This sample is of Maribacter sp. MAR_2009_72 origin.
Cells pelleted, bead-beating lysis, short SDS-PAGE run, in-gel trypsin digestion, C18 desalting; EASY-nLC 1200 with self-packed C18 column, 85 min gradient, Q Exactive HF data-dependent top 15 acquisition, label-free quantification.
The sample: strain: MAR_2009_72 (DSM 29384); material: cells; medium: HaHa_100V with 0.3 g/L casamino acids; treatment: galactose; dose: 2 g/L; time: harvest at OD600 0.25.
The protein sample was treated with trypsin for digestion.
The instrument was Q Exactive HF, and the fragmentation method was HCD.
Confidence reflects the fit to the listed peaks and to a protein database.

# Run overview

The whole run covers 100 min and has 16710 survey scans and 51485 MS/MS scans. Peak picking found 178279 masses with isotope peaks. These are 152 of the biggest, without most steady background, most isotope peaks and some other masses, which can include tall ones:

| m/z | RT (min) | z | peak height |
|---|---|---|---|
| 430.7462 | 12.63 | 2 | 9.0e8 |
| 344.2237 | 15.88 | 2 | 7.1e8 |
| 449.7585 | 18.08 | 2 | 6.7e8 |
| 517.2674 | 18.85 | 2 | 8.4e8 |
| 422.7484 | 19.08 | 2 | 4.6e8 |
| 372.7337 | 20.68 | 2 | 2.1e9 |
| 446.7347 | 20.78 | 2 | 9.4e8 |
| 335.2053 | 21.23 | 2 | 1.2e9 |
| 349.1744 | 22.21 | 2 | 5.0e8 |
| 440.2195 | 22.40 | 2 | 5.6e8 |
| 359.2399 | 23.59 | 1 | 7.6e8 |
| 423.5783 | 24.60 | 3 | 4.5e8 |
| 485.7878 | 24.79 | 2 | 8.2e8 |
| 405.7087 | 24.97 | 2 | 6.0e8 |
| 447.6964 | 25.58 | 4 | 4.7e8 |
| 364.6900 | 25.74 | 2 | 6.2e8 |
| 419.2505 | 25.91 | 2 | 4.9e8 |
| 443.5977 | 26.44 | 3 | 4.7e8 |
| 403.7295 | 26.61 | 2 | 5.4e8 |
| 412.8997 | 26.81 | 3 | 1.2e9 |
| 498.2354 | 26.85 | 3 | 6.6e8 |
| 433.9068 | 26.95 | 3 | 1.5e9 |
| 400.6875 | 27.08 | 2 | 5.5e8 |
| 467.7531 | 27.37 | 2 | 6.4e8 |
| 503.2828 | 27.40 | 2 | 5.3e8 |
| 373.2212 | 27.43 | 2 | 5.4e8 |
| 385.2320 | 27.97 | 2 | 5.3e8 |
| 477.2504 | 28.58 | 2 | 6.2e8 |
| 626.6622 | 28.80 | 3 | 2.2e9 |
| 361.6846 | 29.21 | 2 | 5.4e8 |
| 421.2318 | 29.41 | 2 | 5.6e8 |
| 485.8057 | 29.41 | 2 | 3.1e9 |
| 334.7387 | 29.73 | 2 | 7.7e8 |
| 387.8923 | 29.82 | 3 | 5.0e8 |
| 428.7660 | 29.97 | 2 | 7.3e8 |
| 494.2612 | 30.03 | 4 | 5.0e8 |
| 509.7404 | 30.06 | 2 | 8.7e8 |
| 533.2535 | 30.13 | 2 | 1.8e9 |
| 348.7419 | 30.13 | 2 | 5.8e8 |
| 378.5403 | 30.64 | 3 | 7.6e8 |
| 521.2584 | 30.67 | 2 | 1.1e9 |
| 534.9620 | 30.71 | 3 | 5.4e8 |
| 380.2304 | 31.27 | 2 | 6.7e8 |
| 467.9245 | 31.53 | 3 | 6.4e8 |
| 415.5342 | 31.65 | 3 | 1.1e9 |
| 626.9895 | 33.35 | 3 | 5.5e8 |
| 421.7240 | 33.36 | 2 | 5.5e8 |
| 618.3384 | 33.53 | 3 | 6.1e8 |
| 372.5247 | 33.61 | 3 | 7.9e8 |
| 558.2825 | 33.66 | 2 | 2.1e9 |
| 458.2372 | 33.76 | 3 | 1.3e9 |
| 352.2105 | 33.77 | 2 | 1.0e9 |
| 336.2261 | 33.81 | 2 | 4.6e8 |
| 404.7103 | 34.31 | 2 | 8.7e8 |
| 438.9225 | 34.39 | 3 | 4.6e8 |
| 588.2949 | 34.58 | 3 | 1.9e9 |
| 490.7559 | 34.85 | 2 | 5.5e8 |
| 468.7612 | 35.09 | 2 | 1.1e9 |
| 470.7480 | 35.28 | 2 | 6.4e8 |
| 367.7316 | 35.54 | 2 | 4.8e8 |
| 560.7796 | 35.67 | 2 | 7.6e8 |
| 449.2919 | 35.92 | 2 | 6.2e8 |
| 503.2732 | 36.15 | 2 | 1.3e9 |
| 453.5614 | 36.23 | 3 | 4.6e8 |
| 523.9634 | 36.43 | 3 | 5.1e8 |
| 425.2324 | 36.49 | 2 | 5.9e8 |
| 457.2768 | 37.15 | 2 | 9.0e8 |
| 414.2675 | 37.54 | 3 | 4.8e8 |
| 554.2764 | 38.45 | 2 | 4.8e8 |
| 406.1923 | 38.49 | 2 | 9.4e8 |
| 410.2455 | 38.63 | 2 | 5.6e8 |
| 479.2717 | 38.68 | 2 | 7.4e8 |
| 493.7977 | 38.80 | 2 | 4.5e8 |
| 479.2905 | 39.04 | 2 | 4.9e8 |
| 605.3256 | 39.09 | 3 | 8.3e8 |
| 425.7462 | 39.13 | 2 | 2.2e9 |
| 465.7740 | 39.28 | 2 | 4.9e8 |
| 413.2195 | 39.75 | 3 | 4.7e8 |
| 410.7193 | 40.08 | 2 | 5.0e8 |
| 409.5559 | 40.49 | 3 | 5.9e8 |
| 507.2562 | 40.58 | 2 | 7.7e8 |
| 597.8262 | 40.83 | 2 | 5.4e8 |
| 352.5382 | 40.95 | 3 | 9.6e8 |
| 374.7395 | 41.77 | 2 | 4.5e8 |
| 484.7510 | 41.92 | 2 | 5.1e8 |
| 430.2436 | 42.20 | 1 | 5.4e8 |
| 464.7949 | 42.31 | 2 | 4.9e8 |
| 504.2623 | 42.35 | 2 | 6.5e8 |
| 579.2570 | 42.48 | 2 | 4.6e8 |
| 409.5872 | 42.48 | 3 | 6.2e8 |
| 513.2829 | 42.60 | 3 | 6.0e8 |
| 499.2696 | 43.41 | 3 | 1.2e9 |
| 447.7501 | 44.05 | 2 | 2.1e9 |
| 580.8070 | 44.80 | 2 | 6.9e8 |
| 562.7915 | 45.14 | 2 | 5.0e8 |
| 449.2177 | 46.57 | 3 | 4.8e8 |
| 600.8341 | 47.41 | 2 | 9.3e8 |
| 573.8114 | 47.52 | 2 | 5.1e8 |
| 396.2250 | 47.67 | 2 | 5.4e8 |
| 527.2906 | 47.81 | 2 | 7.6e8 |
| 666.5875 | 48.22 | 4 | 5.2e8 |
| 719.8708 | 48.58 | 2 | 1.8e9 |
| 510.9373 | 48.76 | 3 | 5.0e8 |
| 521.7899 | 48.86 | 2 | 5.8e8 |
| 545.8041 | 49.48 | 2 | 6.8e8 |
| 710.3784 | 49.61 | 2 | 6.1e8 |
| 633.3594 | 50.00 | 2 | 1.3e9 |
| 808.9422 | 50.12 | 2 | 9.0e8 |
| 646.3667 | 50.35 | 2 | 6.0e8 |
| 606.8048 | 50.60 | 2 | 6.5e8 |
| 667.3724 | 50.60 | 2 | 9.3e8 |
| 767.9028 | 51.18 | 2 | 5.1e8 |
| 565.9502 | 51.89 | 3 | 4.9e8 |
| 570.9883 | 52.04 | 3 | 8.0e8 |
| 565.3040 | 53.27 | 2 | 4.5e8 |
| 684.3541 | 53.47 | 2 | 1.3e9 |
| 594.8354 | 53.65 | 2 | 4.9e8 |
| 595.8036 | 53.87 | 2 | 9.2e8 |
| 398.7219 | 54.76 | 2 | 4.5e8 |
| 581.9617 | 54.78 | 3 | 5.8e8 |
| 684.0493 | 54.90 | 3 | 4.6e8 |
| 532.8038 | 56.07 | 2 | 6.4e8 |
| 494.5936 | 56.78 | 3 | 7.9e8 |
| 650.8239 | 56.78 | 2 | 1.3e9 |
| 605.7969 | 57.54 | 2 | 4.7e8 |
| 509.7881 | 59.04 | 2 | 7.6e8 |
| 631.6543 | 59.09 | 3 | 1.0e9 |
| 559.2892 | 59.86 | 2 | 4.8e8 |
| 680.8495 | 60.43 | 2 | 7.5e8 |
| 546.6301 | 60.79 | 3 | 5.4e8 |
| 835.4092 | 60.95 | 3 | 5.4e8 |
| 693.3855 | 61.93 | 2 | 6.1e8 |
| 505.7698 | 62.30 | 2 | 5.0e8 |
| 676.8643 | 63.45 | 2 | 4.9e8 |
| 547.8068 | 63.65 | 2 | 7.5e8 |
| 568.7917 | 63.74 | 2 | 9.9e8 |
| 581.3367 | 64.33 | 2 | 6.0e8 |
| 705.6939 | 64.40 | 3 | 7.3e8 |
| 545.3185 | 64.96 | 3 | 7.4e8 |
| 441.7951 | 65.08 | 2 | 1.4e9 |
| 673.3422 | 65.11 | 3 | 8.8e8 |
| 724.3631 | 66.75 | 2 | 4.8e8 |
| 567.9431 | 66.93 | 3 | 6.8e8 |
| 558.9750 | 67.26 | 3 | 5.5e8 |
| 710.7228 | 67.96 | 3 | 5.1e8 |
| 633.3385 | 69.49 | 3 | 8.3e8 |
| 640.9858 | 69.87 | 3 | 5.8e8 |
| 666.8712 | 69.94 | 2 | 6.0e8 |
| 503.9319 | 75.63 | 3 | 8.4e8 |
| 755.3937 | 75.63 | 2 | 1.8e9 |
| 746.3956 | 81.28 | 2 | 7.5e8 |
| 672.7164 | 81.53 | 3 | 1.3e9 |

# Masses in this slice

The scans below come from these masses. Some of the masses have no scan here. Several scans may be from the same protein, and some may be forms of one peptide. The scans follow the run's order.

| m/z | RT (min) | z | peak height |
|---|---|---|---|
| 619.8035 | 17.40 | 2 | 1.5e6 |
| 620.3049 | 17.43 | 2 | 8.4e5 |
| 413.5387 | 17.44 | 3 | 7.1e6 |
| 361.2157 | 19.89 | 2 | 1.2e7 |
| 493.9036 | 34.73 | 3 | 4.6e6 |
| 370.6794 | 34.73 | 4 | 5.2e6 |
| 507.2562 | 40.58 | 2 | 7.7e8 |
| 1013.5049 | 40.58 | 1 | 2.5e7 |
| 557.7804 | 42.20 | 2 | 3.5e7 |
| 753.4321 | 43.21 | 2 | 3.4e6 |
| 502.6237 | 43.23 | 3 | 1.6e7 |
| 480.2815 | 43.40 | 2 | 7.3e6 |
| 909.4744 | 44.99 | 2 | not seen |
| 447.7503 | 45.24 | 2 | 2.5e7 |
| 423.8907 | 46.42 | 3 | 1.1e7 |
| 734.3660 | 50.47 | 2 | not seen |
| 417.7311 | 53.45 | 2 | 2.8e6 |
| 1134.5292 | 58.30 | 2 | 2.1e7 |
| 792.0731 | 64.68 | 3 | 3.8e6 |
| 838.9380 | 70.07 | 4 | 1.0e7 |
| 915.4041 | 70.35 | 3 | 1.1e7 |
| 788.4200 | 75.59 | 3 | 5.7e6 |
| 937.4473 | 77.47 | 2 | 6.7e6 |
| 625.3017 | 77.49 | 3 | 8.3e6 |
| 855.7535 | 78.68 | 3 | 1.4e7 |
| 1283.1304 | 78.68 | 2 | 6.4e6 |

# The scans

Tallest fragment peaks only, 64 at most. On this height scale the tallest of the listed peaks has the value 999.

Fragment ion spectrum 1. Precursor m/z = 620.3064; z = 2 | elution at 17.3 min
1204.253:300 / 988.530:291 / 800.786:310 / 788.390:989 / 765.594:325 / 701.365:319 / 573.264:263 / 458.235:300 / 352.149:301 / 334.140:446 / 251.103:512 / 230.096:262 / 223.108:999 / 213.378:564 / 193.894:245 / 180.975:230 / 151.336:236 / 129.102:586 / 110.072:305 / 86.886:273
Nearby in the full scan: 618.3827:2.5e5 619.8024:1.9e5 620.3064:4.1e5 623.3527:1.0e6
What each peak is:
458.235	y4+
573.264	y5+
701.365	y6+
788.390	y7+
251.103	b2+
352.149	b3+
334.140	b3-H2O+
223.108	a2+
Peptide candidates:
1) SYTVSKDEGPR isolated at M+1 99%

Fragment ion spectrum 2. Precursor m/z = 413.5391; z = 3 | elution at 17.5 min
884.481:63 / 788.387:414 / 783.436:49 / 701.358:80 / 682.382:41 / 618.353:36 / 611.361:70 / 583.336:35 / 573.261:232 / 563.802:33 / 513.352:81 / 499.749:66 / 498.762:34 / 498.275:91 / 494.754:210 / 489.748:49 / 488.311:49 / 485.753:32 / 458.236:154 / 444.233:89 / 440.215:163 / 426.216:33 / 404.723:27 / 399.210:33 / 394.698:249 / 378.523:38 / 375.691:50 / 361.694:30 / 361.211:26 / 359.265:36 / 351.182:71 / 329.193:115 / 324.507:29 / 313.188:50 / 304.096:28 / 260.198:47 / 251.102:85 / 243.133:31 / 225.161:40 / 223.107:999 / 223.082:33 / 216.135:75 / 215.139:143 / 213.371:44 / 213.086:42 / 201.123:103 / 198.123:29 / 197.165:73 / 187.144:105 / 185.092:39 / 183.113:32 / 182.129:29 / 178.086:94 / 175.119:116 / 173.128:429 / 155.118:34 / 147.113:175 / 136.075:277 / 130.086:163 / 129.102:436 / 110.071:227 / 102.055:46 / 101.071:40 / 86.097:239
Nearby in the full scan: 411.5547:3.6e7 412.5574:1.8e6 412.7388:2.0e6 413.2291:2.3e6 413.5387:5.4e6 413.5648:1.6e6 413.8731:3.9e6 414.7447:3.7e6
What each peak is:
175.119	y1+
329.193	y3+
458.236	y4+
573.261	y5+
701.358	y6+
351.182	y6++
788.387	y7+
394.698	y7++
444.233	y8++
494.754	y9++
251.102	b2+
485.753	y9-H2O++
223.107	a2+
173.128	internal TV-CO
183.113	internal TV-H2O
198.123	internal SK-H2O
201.123	internal TV
216.135	internal SK
102.055	E immonium
136.075	Y immonium
Peptide candidates:
1) SYTVSKDEGPR 99%

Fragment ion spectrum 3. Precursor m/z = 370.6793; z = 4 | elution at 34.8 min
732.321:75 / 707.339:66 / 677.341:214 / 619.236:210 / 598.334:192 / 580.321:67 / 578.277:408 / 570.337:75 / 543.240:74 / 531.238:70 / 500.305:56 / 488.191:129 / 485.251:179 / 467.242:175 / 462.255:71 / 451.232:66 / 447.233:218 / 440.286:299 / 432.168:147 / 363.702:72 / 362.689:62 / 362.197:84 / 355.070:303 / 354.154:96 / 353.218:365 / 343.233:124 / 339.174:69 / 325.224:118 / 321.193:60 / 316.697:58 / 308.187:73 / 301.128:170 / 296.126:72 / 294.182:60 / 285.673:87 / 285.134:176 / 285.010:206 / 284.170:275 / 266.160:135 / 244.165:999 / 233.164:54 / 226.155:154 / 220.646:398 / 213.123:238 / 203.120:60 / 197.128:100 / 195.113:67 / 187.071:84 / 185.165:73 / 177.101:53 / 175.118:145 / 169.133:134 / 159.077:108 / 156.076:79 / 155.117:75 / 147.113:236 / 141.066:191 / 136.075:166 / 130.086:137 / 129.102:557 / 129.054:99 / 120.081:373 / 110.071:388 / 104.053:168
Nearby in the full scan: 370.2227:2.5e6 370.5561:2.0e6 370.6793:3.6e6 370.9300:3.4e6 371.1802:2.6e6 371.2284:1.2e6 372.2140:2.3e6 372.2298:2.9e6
What each peak is:
147.113	y1+
284.170	y2+
447.233	y3+
578.277	y4+
677.341	y5+
339.174	y5++
187.071	b2+
129.102	y1-H2O+
130.086	y1-NH3+
266.160	y2-H2O+
159.077	a2+
432.168	internal MYH
531.238	internal VMYH
104.053	M immonium
110.071	H immonium
136.075	Y immonium
Peptide candidates:
1) ADEKDMIVMYHK 99%
Another precursor seems to contribute: FHSLLAPVPK, 3+, precursor 370.22. Ions: y2+ 244.165, b2+ 285.134, y3+ 343.233, y4+ 440.286, b4+ 485.251, b5+ 598.334

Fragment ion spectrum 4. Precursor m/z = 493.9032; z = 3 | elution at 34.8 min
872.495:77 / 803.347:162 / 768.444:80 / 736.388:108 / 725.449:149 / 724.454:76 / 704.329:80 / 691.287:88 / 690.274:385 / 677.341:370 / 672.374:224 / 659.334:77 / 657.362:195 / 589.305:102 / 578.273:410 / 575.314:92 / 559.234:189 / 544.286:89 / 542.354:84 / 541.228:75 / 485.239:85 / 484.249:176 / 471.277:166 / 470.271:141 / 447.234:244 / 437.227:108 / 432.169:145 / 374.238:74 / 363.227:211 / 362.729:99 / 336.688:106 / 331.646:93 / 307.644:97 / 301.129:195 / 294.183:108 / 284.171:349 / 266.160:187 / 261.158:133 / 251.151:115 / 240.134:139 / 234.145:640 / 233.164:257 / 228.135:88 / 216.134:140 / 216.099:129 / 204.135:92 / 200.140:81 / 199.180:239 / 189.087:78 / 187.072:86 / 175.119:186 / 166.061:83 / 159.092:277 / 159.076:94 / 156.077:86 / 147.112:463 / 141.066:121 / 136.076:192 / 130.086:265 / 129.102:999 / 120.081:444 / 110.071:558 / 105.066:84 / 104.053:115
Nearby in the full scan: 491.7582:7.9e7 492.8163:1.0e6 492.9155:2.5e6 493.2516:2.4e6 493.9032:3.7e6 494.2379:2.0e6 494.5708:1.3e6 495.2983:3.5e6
The same neutral mass as scan 3, in a different charge state and at about the same time. The peaks in common include that scan's b2+, y1+, y2+, y3+, y4+ and y5+.
What each peak is:
147.112	y1+
284.171	y2+
447.234	y3+
578.273	y4+
677.341	y5+
187.072	b2+
559.234	b5+
690.274	b6+
129.102	y1-H2O+
130.086	y1-NH3+
266.160	y2-H2O+
541.228	b5-H2O+
159.076	a2+
432.169	internal MYH
104.053	M immonium
110.071	H immonium
136.076	Y immonium
Peptide candidates:
1) ADEKDMIVMYHK 99%

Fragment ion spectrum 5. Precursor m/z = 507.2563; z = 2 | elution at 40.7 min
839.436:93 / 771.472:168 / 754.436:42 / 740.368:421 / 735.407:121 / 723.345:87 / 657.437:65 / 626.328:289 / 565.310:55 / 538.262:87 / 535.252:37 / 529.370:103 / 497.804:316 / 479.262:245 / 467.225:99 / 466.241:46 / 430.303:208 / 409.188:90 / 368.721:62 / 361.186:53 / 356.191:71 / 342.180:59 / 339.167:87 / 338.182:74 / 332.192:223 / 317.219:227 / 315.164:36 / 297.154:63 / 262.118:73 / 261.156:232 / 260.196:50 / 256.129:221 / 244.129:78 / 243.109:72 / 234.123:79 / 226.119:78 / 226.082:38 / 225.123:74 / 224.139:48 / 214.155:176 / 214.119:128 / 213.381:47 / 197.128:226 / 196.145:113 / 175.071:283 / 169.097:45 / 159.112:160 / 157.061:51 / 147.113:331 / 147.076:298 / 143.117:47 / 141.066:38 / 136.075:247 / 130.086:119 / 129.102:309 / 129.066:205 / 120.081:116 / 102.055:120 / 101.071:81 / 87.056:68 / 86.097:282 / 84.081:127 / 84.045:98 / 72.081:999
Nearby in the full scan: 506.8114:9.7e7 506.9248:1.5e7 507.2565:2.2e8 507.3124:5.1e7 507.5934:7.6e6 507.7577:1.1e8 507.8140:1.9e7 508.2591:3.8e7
What each peak is:
147.113	y1+
261.156	y2+
332.192	y3+
479.262	y4+
626.328	y5+
740.368	y6+
839.436	y7+
175.071	b2+
535.252	b5+
129.102	y1-H2O+
130.086	y1-NH3+
244.129	y2-NH3+
315.164	y3-NH3+
723.345	y6-NH3+
157.061	b2-H2O+
256.129	b3-H2O+
147.076	a2+
214.119	internal VN
234.123	internal NF-CO
262.118	internal NF
361.186	internal VNF
409.188	internal NFF
72.081	V immonium
84.081	K-NH3 immonium
87.056	N immonium
120.081	F immonium
Peptide candidates:
1) SSVNFFANK 99%

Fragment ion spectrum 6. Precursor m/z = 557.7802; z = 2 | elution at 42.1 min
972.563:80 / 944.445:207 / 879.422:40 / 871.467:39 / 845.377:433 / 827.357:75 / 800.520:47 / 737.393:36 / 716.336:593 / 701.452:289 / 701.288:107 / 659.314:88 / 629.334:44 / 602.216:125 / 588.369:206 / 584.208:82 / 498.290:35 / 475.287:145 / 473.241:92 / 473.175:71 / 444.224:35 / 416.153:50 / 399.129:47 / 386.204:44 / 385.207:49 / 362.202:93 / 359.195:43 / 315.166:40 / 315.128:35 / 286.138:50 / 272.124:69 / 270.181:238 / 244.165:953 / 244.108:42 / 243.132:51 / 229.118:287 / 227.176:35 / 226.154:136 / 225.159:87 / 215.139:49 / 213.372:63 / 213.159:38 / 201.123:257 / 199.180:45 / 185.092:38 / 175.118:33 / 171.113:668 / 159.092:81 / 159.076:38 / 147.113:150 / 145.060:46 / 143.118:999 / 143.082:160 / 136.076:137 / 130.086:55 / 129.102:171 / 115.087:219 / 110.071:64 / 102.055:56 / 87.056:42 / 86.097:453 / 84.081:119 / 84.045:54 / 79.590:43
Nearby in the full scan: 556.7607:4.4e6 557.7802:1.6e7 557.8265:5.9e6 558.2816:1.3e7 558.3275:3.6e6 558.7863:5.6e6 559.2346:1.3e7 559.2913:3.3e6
What each peak is:
147.113	y1+
244.165	y2+
359.195	y3+
659.314	y5+
716.336	y6+
845.377	y7+
944.445	y8+
171.113	b2+
270.181	b3+
129.102	y1-H2O+
130.086	y1-NH3+
226.154	y2-H2O+
143.118	a2+
201.123	internal VE-CO
213.159	internal IV
229.118	internal VE
244.108	internal GW
286.138	internal VEG
416.153	internal WND
473.175	internal GWND
84.045	E-H2O immonium
84.081	K-NH3 immonium
86.097	L/I immonium
87.056	N immonium
102.055	E immonium
159.092	W immonium
Peptide candidates:
1) GIVEGWNDPK 99%

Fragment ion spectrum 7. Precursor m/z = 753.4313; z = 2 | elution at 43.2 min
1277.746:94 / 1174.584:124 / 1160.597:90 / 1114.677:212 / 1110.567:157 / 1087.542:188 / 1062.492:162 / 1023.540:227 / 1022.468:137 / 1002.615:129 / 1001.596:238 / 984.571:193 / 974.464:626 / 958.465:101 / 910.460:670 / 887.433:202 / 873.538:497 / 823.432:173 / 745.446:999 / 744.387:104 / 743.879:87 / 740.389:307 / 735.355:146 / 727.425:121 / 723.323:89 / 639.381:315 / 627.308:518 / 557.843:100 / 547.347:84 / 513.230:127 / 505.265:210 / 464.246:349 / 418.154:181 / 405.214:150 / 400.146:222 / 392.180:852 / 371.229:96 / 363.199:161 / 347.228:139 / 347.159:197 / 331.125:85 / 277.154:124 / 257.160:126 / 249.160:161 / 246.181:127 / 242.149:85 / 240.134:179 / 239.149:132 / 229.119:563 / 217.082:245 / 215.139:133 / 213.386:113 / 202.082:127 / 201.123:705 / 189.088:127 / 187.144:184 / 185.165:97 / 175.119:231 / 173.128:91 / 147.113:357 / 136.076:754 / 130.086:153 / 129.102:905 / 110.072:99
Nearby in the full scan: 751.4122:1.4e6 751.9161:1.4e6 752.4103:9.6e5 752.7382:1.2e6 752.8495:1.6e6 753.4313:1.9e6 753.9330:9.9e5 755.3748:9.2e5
What each peak is:
147.113	y1+
246.181	y2+
347.228	y3+
547.347	y5+
745.446	y7+
873.538	y8+
1001.596	y9+
1114.677	y10+
557.843	y10++
1277.746	y11+
639.381	y11++
229.119	b2+
392.180	b3+
505.265	b4+
129.102	y1-H2O+
130.086	y1-NH3+
984.571	y9-NH3+
744.387	b6-NH3+
201.123	a2+
187.144	internal LT-CO
189.088	internal TS
215.139	internal LT
242.149	internal LQ
249.160	internal IY-CO
257.160	internal QK
277.154	internal IY
405.214	internal YLQ
136.076	Y immonium
Peptide candidates:
1) DIYLQKPTSLTVK 99%

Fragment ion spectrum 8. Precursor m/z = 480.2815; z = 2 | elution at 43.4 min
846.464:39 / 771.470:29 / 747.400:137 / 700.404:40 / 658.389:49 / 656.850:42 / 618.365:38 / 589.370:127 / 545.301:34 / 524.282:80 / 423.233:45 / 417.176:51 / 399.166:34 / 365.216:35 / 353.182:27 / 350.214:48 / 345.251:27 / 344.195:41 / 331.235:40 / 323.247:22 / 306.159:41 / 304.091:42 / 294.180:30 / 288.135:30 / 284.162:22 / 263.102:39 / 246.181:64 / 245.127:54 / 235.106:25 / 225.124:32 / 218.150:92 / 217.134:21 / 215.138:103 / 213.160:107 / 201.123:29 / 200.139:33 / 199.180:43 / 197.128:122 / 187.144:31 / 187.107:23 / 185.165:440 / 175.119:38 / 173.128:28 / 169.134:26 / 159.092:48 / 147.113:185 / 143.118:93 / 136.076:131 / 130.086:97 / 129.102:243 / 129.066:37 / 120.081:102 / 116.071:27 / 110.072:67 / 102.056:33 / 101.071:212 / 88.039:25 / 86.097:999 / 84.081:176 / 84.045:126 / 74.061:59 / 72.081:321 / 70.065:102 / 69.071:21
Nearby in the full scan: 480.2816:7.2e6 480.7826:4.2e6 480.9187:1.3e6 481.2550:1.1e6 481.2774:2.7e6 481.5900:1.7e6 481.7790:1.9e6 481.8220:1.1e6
What each peak is:
147.113	y1+
218.150	y2+
331.235	y3+
618.365	y5+
747.400	y6+
846.464	y7+
213.160	b2+
129.102	y1-H2O+
130.086	y1-NH3+
200.139	y2-H2O+
201.123	y2-NH3+
185.165	a2+
288.135	internal TW
399.166	internal ETW-H2O
417.176	internal ETW
72.081	V immonium
74.061	T immonium
84.045	E-H2O immonium
84.081	K-NH3 immonium
86.097	L/I immonium
102.056	E immonium
159.092	W immonium
Peptide candidates:
1) LVETWIAK 85%

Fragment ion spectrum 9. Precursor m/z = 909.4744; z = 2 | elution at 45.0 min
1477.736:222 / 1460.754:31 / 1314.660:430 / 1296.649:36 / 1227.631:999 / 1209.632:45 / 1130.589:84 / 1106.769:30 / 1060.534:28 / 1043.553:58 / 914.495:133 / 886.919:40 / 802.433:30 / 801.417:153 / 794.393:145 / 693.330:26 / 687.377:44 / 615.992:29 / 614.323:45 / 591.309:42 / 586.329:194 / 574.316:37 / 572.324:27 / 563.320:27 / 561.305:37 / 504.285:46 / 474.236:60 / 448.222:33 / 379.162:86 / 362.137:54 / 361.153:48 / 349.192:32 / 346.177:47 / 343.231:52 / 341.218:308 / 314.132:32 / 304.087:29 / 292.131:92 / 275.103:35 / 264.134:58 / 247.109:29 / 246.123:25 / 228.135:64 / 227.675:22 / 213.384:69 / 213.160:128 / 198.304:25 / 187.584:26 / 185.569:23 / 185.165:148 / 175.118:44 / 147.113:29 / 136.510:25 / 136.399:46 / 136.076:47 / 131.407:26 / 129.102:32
What each peak is:
175.118	y1+
586.329	y5+
687.377	y6+
801.417	y7+
914.495	y8+
1043.553	y9+
1130.589	y10+
1227.631	y11+
614.323	y11++
1314.660	y12+
1477.736	y13+
213.160	b2+
341.218	b3+
504.285	b4+
591.309	b5+
1209.632	y11-H2O+
1296.649	y12-H2O+
794.393	y14-H2O++
185.165	a2+
563.320	a5+
228.135	internal VQ
264.134	internal QY-CO
292.131	internal QY
314.132	internal PSE
361.153	internal QYS-H2O
379.162	internal QYS
136.076	Y immonium
Peptide candidates:
1) LVQYSPSEINTPNSLR 99%

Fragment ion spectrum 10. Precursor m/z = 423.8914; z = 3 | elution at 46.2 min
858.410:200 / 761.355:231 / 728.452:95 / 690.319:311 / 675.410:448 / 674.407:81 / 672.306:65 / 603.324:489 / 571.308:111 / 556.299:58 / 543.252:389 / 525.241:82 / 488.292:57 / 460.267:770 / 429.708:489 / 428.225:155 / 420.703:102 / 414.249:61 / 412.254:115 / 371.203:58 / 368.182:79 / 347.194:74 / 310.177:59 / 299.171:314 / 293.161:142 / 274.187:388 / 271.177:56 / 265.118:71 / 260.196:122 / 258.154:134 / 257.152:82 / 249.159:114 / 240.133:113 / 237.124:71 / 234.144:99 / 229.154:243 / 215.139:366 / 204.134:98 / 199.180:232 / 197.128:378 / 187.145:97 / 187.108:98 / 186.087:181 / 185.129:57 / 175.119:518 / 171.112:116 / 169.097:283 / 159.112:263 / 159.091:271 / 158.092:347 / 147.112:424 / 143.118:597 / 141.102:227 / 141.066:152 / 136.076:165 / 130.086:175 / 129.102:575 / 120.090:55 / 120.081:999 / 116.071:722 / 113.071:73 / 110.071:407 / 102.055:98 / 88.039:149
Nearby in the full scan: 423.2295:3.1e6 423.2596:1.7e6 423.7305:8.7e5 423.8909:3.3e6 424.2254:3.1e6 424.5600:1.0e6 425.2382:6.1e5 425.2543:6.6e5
What each peak is:
147.112	y1+
234.144	y2+
371.203	y3+
428.225	y4+
543.252	y5+
690.319	y6+
761.355	y7+
858.410	y8+
429.708	y8++
186.087	b2+
299.171	b3+
412.254	b4+
129.102	y1-H2O+
130.086	y1-NH3+
525.241	y5-H2O+
672.306	y6-H2O+
420.703	y8-H2O++
158.092	a2+
271.177	a3+
110.071	H immonium
120.081	F immonium
Peptide candidates:
1) NALIPAFN[+0.9840]GHSK 99%

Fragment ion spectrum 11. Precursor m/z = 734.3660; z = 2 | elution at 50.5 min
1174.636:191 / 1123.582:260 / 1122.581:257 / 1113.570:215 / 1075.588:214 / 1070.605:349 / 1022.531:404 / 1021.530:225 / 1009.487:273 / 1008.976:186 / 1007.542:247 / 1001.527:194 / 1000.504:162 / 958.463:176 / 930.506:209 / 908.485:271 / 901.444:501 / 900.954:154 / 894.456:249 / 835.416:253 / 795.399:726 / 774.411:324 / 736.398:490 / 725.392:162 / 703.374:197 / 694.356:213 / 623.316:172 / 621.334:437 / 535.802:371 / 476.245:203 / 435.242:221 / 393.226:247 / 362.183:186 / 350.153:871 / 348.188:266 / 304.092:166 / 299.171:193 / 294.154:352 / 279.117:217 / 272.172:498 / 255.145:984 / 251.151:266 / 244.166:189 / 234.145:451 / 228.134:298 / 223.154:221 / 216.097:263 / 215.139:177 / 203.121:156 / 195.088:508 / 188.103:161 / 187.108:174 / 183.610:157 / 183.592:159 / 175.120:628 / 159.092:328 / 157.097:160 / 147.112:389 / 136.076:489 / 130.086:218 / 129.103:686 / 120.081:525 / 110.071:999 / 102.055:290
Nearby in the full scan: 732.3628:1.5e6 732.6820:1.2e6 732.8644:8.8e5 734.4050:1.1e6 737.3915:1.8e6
What each peak is:
175.120	y1+
623.316	y5+
694.356	y6+
795.399	y7+
908.485	y8+
1022.531	y9+
228.134	b2+
299.171	b3+
120.081	F immonium
Peptide candidates:
1) LNAM[+15.9949]NITASDVFR 99%
Another precursor seems to contribute: NTETGDLFIAETR, 2+, precursor 733.86. Ions: b2+ 216.097, y4+ 476.245, y6+ 736.398, y9+ 1021.530, y10+ 1122.581

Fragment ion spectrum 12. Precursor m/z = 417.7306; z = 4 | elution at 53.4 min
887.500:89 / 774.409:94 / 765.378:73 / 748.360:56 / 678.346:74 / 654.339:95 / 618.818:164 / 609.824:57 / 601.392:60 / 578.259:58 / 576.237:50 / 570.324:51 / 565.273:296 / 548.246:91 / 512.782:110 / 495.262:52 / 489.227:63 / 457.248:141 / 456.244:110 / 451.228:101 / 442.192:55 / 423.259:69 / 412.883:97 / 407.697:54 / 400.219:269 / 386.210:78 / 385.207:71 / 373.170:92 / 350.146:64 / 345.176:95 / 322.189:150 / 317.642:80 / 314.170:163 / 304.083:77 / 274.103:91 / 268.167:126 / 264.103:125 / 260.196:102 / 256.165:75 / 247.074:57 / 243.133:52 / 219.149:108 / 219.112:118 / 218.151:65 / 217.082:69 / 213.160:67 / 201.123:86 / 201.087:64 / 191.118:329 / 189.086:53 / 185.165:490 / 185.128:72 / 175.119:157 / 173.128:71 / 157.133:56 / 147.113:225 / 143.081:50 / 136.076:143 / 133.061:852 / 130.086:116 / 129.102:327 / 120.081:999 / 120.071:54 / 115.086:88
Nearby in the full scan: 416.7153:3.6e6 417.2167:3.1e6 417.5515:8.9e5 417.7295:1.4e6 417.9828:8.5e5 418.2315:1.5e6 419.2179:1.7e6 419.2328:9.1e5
What each peak is:
147.113	y1+
260.196	y2+
423.259	y3+
774.409	y6+
887.500	y7+
512.782	y8++
618.818	y10++
412.883	y10+++
654.339	y11++
213.160	b2+
129.102	y1-H2O+
130.086	y1-NH3+
185.165	a2+
350.146	internal PDH
578.259	internal PDHLD
120.081	F immonium
136.076	Y immonium
Peptide candidates:
1) LVFAPDHLDVHYLK isolated at M+1 99%

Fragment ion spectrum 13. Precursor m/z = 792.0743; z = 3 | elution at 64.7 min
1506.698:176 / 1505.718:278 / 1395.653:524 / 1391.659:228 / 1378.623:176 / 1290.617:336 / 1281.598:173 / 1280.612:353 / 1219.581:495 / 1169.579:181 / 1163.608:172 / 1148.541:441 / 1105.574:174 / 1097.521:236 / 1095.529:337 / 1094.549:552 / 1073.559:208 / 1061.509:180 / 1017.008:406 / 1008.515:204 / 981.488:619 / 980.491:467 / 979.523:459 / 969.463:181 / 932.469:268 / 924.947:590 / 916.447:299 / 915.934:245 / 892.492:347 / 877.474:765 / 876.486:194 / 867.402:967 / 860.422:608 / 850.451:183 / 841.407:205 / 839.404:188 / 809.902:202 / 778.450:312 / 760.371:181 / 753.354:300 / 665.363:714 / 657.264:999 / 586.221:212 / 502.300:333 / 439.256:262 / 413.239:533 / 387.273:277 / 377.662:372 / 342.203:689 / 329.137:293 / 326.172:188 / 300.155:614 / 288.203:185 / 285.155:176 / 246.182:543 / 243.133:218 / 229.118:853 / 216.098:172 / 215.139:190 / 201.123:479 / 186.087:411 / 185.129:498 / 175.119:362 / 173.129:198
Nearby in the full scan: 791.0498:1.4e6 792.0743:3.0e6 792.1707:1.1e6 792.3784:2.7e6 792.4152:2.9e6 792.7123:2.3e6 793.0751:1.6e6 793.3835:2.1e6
What each peak is:
246.182	y2+
932.469	y8+
1061.509	y9+
1148.541	y10+
1219.581	y11+
1290.617	y12+
1391.659	y13+
1505.718	y14+
753.354	y14++
809.902	y15++
860.422	y16++
924.947	y17++
981.488	y18++
1017.008	y19++
1073.559	y20++
229.118	b2+
342.203	b3+
413.239	b4+
915.934	y17-H2O++
201.123	a2+
300.155	internal DLA
Peptide candidates:
1) IDLALETLNTAASEAEKNEDVK 99%

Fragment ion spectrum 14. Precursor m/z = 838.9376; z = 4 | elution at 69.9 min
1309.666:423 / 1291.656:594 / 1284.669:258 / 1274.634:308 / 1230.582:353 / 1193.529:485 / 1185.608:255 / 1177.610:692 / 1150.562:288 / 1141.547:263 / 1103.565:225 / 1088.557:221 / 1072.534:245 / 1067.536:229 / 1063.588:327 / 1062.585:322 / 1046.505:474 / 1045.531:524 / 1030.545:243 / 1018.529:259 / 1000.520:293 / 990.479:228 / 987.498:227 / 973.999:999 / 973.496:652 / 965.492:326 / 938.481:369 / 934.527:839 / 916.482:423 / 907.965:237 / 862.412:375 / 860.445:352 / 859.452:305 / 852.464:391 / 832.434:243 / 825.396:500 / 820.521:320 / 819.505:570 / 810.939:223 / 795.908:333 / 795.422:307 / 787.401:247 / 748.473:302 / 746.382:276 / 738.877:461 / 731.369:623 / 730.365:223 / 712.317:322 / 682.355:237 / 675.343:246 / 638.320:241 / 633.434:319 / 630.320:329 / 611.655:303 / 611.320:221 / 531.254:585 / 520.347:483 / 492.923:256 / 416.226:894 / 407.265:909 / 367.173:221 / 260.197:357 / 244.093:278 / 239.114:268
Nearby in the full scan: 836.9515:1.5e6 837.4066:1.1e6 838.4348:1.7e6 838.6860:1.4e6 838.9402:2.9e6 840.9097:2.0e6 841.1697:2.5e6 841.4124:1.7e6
What each peak is:
260.197	y2+
407.265	y3+
520.347	y4+
633.434	y5+
748.473	y6+
819.505	y7+
934.527	y8+
1062.585	y9+
1177.610	y10+
1291.656	y11+
1000.520	b9+
738.877	b15++
492.923	b15+++
795.422	b16++
916.482	b18++
611.320	b18+++
973.496	b19++
1274.634	y11-NH3+
730.365	b15-NH3++
907.965	b18-NH3++
611.655	b18+++ iso1
973.999	b19++ iso1
1063.588	y9+ iso1
Peptide candidates:
1) NPDGTVLFRPGGHGALIENLNDQDADIIFIK isolated at M+3 90%
2) NPDGTVLFRPGGHGALIEN[+0.9840]LNDQDADIIFIK isolated at M+2 10%
Either deamidation, or the instrument picked a heavier isotope.

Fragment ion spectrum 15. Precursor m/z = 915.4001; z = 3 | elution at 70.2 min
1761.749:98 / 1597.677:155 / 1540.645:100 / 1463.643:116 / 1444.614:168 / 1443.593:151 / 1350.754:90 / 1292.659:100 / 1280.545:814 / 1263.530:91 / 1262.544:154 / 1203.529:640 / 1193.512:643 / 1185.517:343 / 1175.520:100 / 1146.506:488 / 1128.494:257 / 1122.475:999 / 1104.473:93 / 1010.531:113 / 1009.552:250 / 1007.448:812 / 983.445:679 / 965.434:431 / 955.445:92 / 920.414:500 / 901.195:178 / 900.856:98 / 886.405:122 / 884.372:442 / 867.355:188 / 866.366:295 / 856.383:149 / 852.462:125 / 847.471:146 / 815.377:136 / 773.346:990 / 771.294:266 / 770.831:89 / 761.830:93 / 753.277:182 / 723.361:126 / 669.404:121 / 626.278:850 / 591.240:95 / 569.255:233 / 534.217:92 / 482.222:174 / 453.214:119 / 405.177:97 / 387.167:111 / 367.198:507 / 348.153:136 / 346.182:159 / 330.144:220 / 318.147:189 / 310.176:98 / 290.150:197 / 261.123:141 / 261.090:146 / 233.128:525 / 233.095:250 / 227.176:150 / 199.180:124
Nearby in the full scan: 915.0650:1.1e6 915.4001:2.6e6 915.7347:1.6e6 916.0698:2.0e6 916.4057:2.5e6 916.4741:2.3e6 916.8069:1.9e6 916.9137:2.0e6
What each peak is:
310.176	y2+
367.198	y3+
482.222	y4+
569.255	y5+
626.278	y6+
773.346	y7+
920.414	y8+
1007.448	y9+
1122.475	y10+
1193.512	y11+
1280.545	y12+
1443.593	y13+
1540.645	y14+
770.831	y14++
1597.677	y15+
261.090	b2+
771.294	b7+
884.372	b8+
983.445	b9+
1146.506	b10+
1203.529	b11+
1463.643	b13+
1104.473	y10-H2O+
1262.544	y12-H2O+
761.830	y14-H2O++
753.277	b7-H2O+
866.366	b8-H2O+
867.355	b8-NH3+
965.434	b9-H2O+
1128.494	b10-H2O+
1185.517	b11-H2O+
233.095	a2+
856.383	a8+
955.445	a9+
233.128	internal PY-CO
261.123	internal PY
318.147	internal YGP
330.144	internal PYS-H2O
348.153	internal PYS
405.177	internal GPYS
534.217	internal PYSAD
Peptide candidates:
1) EMANMGHLVYGPYSADSFFGSDGYK isolated at M+1 99%

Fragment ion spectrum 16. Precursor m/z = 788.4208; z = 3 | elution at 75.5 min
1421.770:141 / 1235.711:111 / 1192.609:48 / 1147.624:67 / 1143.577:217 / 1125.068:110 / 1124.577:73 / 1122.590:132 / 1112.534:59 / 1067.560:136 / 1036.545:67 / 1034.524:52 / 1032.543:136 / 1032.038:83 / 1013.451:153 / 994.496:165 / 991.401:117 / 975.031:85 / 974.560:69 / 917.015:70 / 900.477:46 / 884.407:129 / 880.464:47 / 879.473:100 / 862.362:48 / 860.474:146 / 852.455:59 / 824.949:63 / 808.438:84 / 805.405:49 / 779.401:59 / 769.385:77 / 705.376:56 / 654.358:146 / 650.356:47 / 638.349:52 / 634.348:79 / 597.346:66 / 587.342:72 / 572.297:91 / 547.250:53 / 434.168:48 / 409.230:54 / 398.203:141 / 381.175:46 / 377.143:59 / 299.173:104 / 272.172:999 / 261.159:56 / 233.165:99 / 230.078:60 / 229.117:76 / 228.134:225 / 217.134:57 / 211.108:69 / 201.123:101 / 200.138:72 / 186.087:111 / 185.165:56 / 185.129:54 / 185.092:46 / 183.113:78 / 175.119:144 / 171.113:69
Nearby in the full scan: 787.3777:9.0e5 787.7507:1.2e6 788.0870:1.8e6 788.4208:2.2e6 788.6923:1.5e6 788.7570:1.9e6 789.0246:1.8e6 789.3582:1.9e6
What each peak is:
175.119	y1+
650.356	y6+
808.438	y8+
879.473	y9+
994.496	y10+
1122.590	y11+
1421.770	y14+
824.949	y16++
860.474	y17++
917.015	y18++
1032.038	y20++
1067.560	y21++
1124.577	y22++
228.134	b2+
299.173	b3+
211.108	b2-NH3+
200.138	a2+
1032.543	y20++ iso1
Peptide candidates:
1) INADDIANISVLKDASAAIYGAR isolated at M+2 99%

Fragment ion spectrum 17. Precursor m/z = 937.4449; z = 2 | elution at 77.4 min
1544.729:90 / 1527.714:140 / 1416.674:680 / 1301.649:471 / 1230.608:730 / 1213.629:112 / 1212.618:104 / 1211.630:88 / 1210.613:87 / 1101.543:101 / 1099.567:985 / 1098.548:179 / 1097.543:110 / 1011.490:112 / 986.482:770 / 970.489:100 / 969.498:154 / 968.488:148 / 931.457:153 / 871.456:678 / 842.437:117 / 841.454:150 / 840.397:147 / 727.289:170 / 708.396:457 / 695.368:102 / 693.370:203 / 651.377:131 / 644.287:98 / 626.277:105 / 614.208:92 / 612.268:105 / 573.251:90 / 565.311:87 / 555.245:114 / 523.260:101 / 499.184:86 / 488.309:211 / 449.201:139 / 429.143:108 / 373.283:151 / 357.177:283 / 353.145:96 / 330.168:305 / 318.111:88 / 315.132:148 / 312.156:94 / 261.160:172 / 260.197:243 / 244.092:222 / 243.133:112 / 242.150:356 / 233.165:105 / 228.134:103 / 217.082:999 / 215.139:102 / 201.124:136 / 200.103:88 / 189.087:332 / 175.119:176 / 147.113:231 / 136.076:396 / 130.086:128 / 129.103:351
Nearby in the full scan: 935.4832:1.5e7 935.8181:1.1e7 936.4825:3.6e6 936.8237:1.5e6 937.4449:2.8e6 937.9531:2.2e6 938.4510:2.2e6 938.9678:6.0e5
What each peak is:
147.113	y1+
260.197	y2+
373.283	y3+
488.309	y4+
651.377	y5+
708.396	y6+
871.456	y7+
986.482	y8+
1099.567	y9+
1230.608	y10+
1301.649	y11+
1416.674	y12+
1544.729	y13+
217.082	b2+
330.168	b3+
573.251	b5+
644.287	b6+
129.103	y1-H2O+
130.086	y1-NH3+
1527.714	y13-NH3+
312.156	b3-H2O+
555.245	b5-H2O+
626.277	b6-H2O+
189.087	a2+
215.139	internal EL-CO
242.150	internal LQ
243.133	internal EL
244.092	internal QD
315.132	internal QDA
318.111	internal DAM
357.177	internal LQD
449.201	internal LDYG
499.184	internal DYGY
136.076	Y immonium
Peptide candidates:
1) SELQDAMLDYGYDIIK 99%

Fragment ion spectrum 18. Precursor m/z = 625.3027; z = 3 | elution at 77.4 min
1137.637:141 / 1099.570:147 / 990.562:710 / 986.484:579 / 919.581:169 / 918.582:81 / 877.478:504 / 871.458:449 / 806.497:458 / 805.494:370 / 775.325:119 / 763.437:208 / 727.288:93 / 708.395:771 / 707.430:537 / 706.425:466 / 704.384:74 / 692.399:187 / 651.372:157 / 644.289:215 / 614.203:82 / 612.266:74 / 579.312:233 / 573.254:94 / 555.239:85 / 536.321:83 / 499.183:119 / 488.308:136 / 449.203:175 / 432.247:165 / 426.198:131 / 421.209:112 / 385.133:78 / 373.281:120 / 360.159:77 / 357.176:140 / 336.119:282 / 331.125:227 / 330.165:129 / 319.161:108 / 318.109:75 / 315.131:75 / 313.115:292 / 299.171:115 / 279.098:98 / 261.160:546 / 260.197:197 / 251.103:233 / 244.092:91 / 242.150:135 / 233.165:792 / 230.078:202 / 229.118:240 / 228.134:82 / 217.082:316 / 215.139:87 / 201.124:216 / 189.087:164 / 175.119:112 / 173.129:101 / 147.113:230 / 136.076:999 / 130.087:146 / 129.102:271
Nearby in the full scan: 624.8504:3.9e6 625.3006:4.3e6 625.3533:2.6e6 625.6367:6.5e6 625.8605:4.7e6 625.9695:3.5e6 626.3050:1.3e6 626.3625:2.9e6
The same neutral mass as scan 17, at another charge and at about the same time. Recurring here: scan 17's y2+, y3+, y4+, y5+, y6+, y7+, y8+ and y9+.
What each peak is:
147.113	y1+
260.197	y2+
373.281	y3+
488.308	y4+
651.372	y5+
708.395	y6+
871.458	y7+
986.484	y8+
1099.570	y9+
217.082	b2+
330.165	b3+
573.254	b5+
644.289	b6+
775.325	b7+
129.102	y1-H2O+
130.087	y1-NH3+
555.239	b5-H2O+
189.087	a2+
315.131	internal QDA
318.109	internal DAM
336.119	internal DYG
357.176	internal LQD
360.159	internal MLD
449.203	internal LDYG
499.183	internal DYGY
136.076	Y immonium
Peptide candidates:
1) SELQDAMLDYGYDIIK 99%
Another precursor seems to contribute: DNTLVGLITFR, 2+, precursor 624.85. Ions: y1+ 175.119, b2+ 230.078, b3+ 331.125, y4+ 536.321, y6+ 706.425, y7+ 805.494, y8+ 918.582

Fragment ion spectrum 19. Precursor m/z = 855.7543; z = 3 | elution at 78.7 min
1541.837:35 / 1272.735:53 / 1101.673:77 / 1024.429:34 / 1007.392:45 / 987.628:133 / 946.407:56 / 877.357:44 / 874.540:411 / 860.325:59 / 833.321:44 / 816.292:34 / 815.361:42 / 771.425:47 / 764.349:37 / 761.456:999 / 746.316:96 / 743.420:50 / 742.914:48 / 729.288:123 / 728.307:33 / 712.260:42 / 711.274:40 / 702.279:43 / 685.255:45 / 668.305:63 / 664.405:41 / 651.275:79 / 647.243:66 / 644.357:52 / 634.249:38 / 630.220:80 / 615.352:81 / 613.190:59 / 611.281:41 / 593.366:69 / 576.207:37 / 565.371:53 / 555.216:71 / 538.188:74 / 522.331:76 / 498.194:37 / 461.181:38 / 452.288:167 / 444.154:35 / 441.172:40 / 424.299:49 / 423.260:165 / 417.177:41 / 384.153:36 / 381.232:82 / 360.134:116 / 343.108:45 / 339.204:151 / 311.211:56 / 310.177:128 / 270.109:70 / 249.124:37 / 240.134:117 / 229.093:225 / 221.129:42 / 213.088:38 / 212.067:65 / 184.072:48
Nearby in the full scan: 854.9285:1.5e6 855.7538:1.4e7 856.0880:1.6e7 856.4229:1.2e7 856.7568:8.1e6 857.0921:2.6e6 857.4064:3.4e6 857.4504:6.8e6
What each peak is:
310.177	y2+
423.260	y3+
522.331	y4+
593.366	y5+
664.405	y6+
761.456	y7+
381.232	y7++
874.540	y8+
987.628	y9+
1101.673	y10+
1272.735	y12+
742.914	y14++
1541.837	y15+
771.425	y15++
229.093	b2+
360.134	b3+
461.181	b4+
576.207	b5+
647.243	b6+
746.316	b7+
877.357	b8+
1024.429	b9+
212.067	b2-NH3+
343.108	b3-NH3+
444.154	b4-NH3+
630.220	b6-NH3+
728.307	b7-H2O+
729.288	b7-NH3+
860.325	b8-NH3+
1007.392	b9-NH3+
213.088	internal PD
240.134	internal PAA
270.109	internal GPD
339.204	internal PAAV
384.153	internal PDGN
417.177	internal FGPD
452.288	internal PAAVL
498.194	internal PDGNN
611.281	internal PDGNNL
615.352	internal PAAVLY
743.420	y14++ iso1
Peptide candidates:
1) NNMTDAVMFGPDGNNLLPAAVLYK 99%

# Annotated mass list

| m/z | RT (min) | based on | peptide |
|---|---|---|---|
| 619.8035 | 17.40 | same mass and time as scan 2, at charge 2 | SYTVSKDEGPR |
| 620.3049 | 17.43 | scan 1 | SYTVSKDEGPR isolated at M+1 |
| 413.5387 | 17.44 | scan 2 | SYTVSKDEGPR |
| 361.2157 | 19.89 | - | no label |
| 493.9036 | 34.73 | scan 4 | ADEKDMIVMYHK |
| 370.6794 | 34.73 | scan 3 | ADEKDMIVMYHK |
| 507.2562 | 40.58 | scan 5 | SSVNFFANK |
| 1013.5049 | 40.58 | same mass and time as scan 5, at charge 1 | SSVNFFANK |
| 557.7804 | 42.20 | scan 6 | GIVEGWNDPK |
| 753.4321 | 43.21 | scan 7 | DIYLQKPTSLTVK |
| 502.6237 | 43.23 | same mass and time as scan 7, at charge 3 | DIYLQKPTSLTVK |
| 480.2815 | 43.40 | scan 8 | LVETWIAK |
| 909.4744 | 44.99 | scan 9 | LVQYSPSEINTPNSLR |
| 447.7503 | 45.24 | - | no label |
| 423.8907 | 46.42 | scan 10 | NALIPAFN[+0.9840]GHSK |
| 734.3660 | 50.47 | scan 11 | LNAM[+15.9949]NITASDVFR |
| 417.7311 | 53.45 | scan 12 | LVFAPDHLDVHYLK isolated at M+1 |
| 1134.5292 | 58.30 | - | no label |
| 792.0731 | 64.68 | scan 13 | IDLALETLNTAASEAEKNEDVK |
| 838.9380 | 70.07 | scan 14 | NPDGTVLFRPGGHGALIENLNDQDADIIFIK isolated at M+3 |
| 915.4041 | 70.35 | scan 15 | EMANMGHLVYGPYSADSFFGSDGYK isolated at M+1 |
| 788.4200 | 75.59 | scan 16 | INADDIANISVLKDASAAIYGAR isolated at M+2 |
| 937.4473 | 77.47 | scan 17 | SELQDAMLDYGYDIIK |
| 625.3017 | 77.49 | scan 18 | SELQDAMLDYGYDIIK |
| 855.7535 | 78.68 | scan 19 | NNMTDAVMFGPDGNNLLPAAVLYK |
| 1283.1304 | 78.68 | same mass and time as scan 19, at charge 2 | NNMTDAVMFGPDGNNLLPAAVLYK |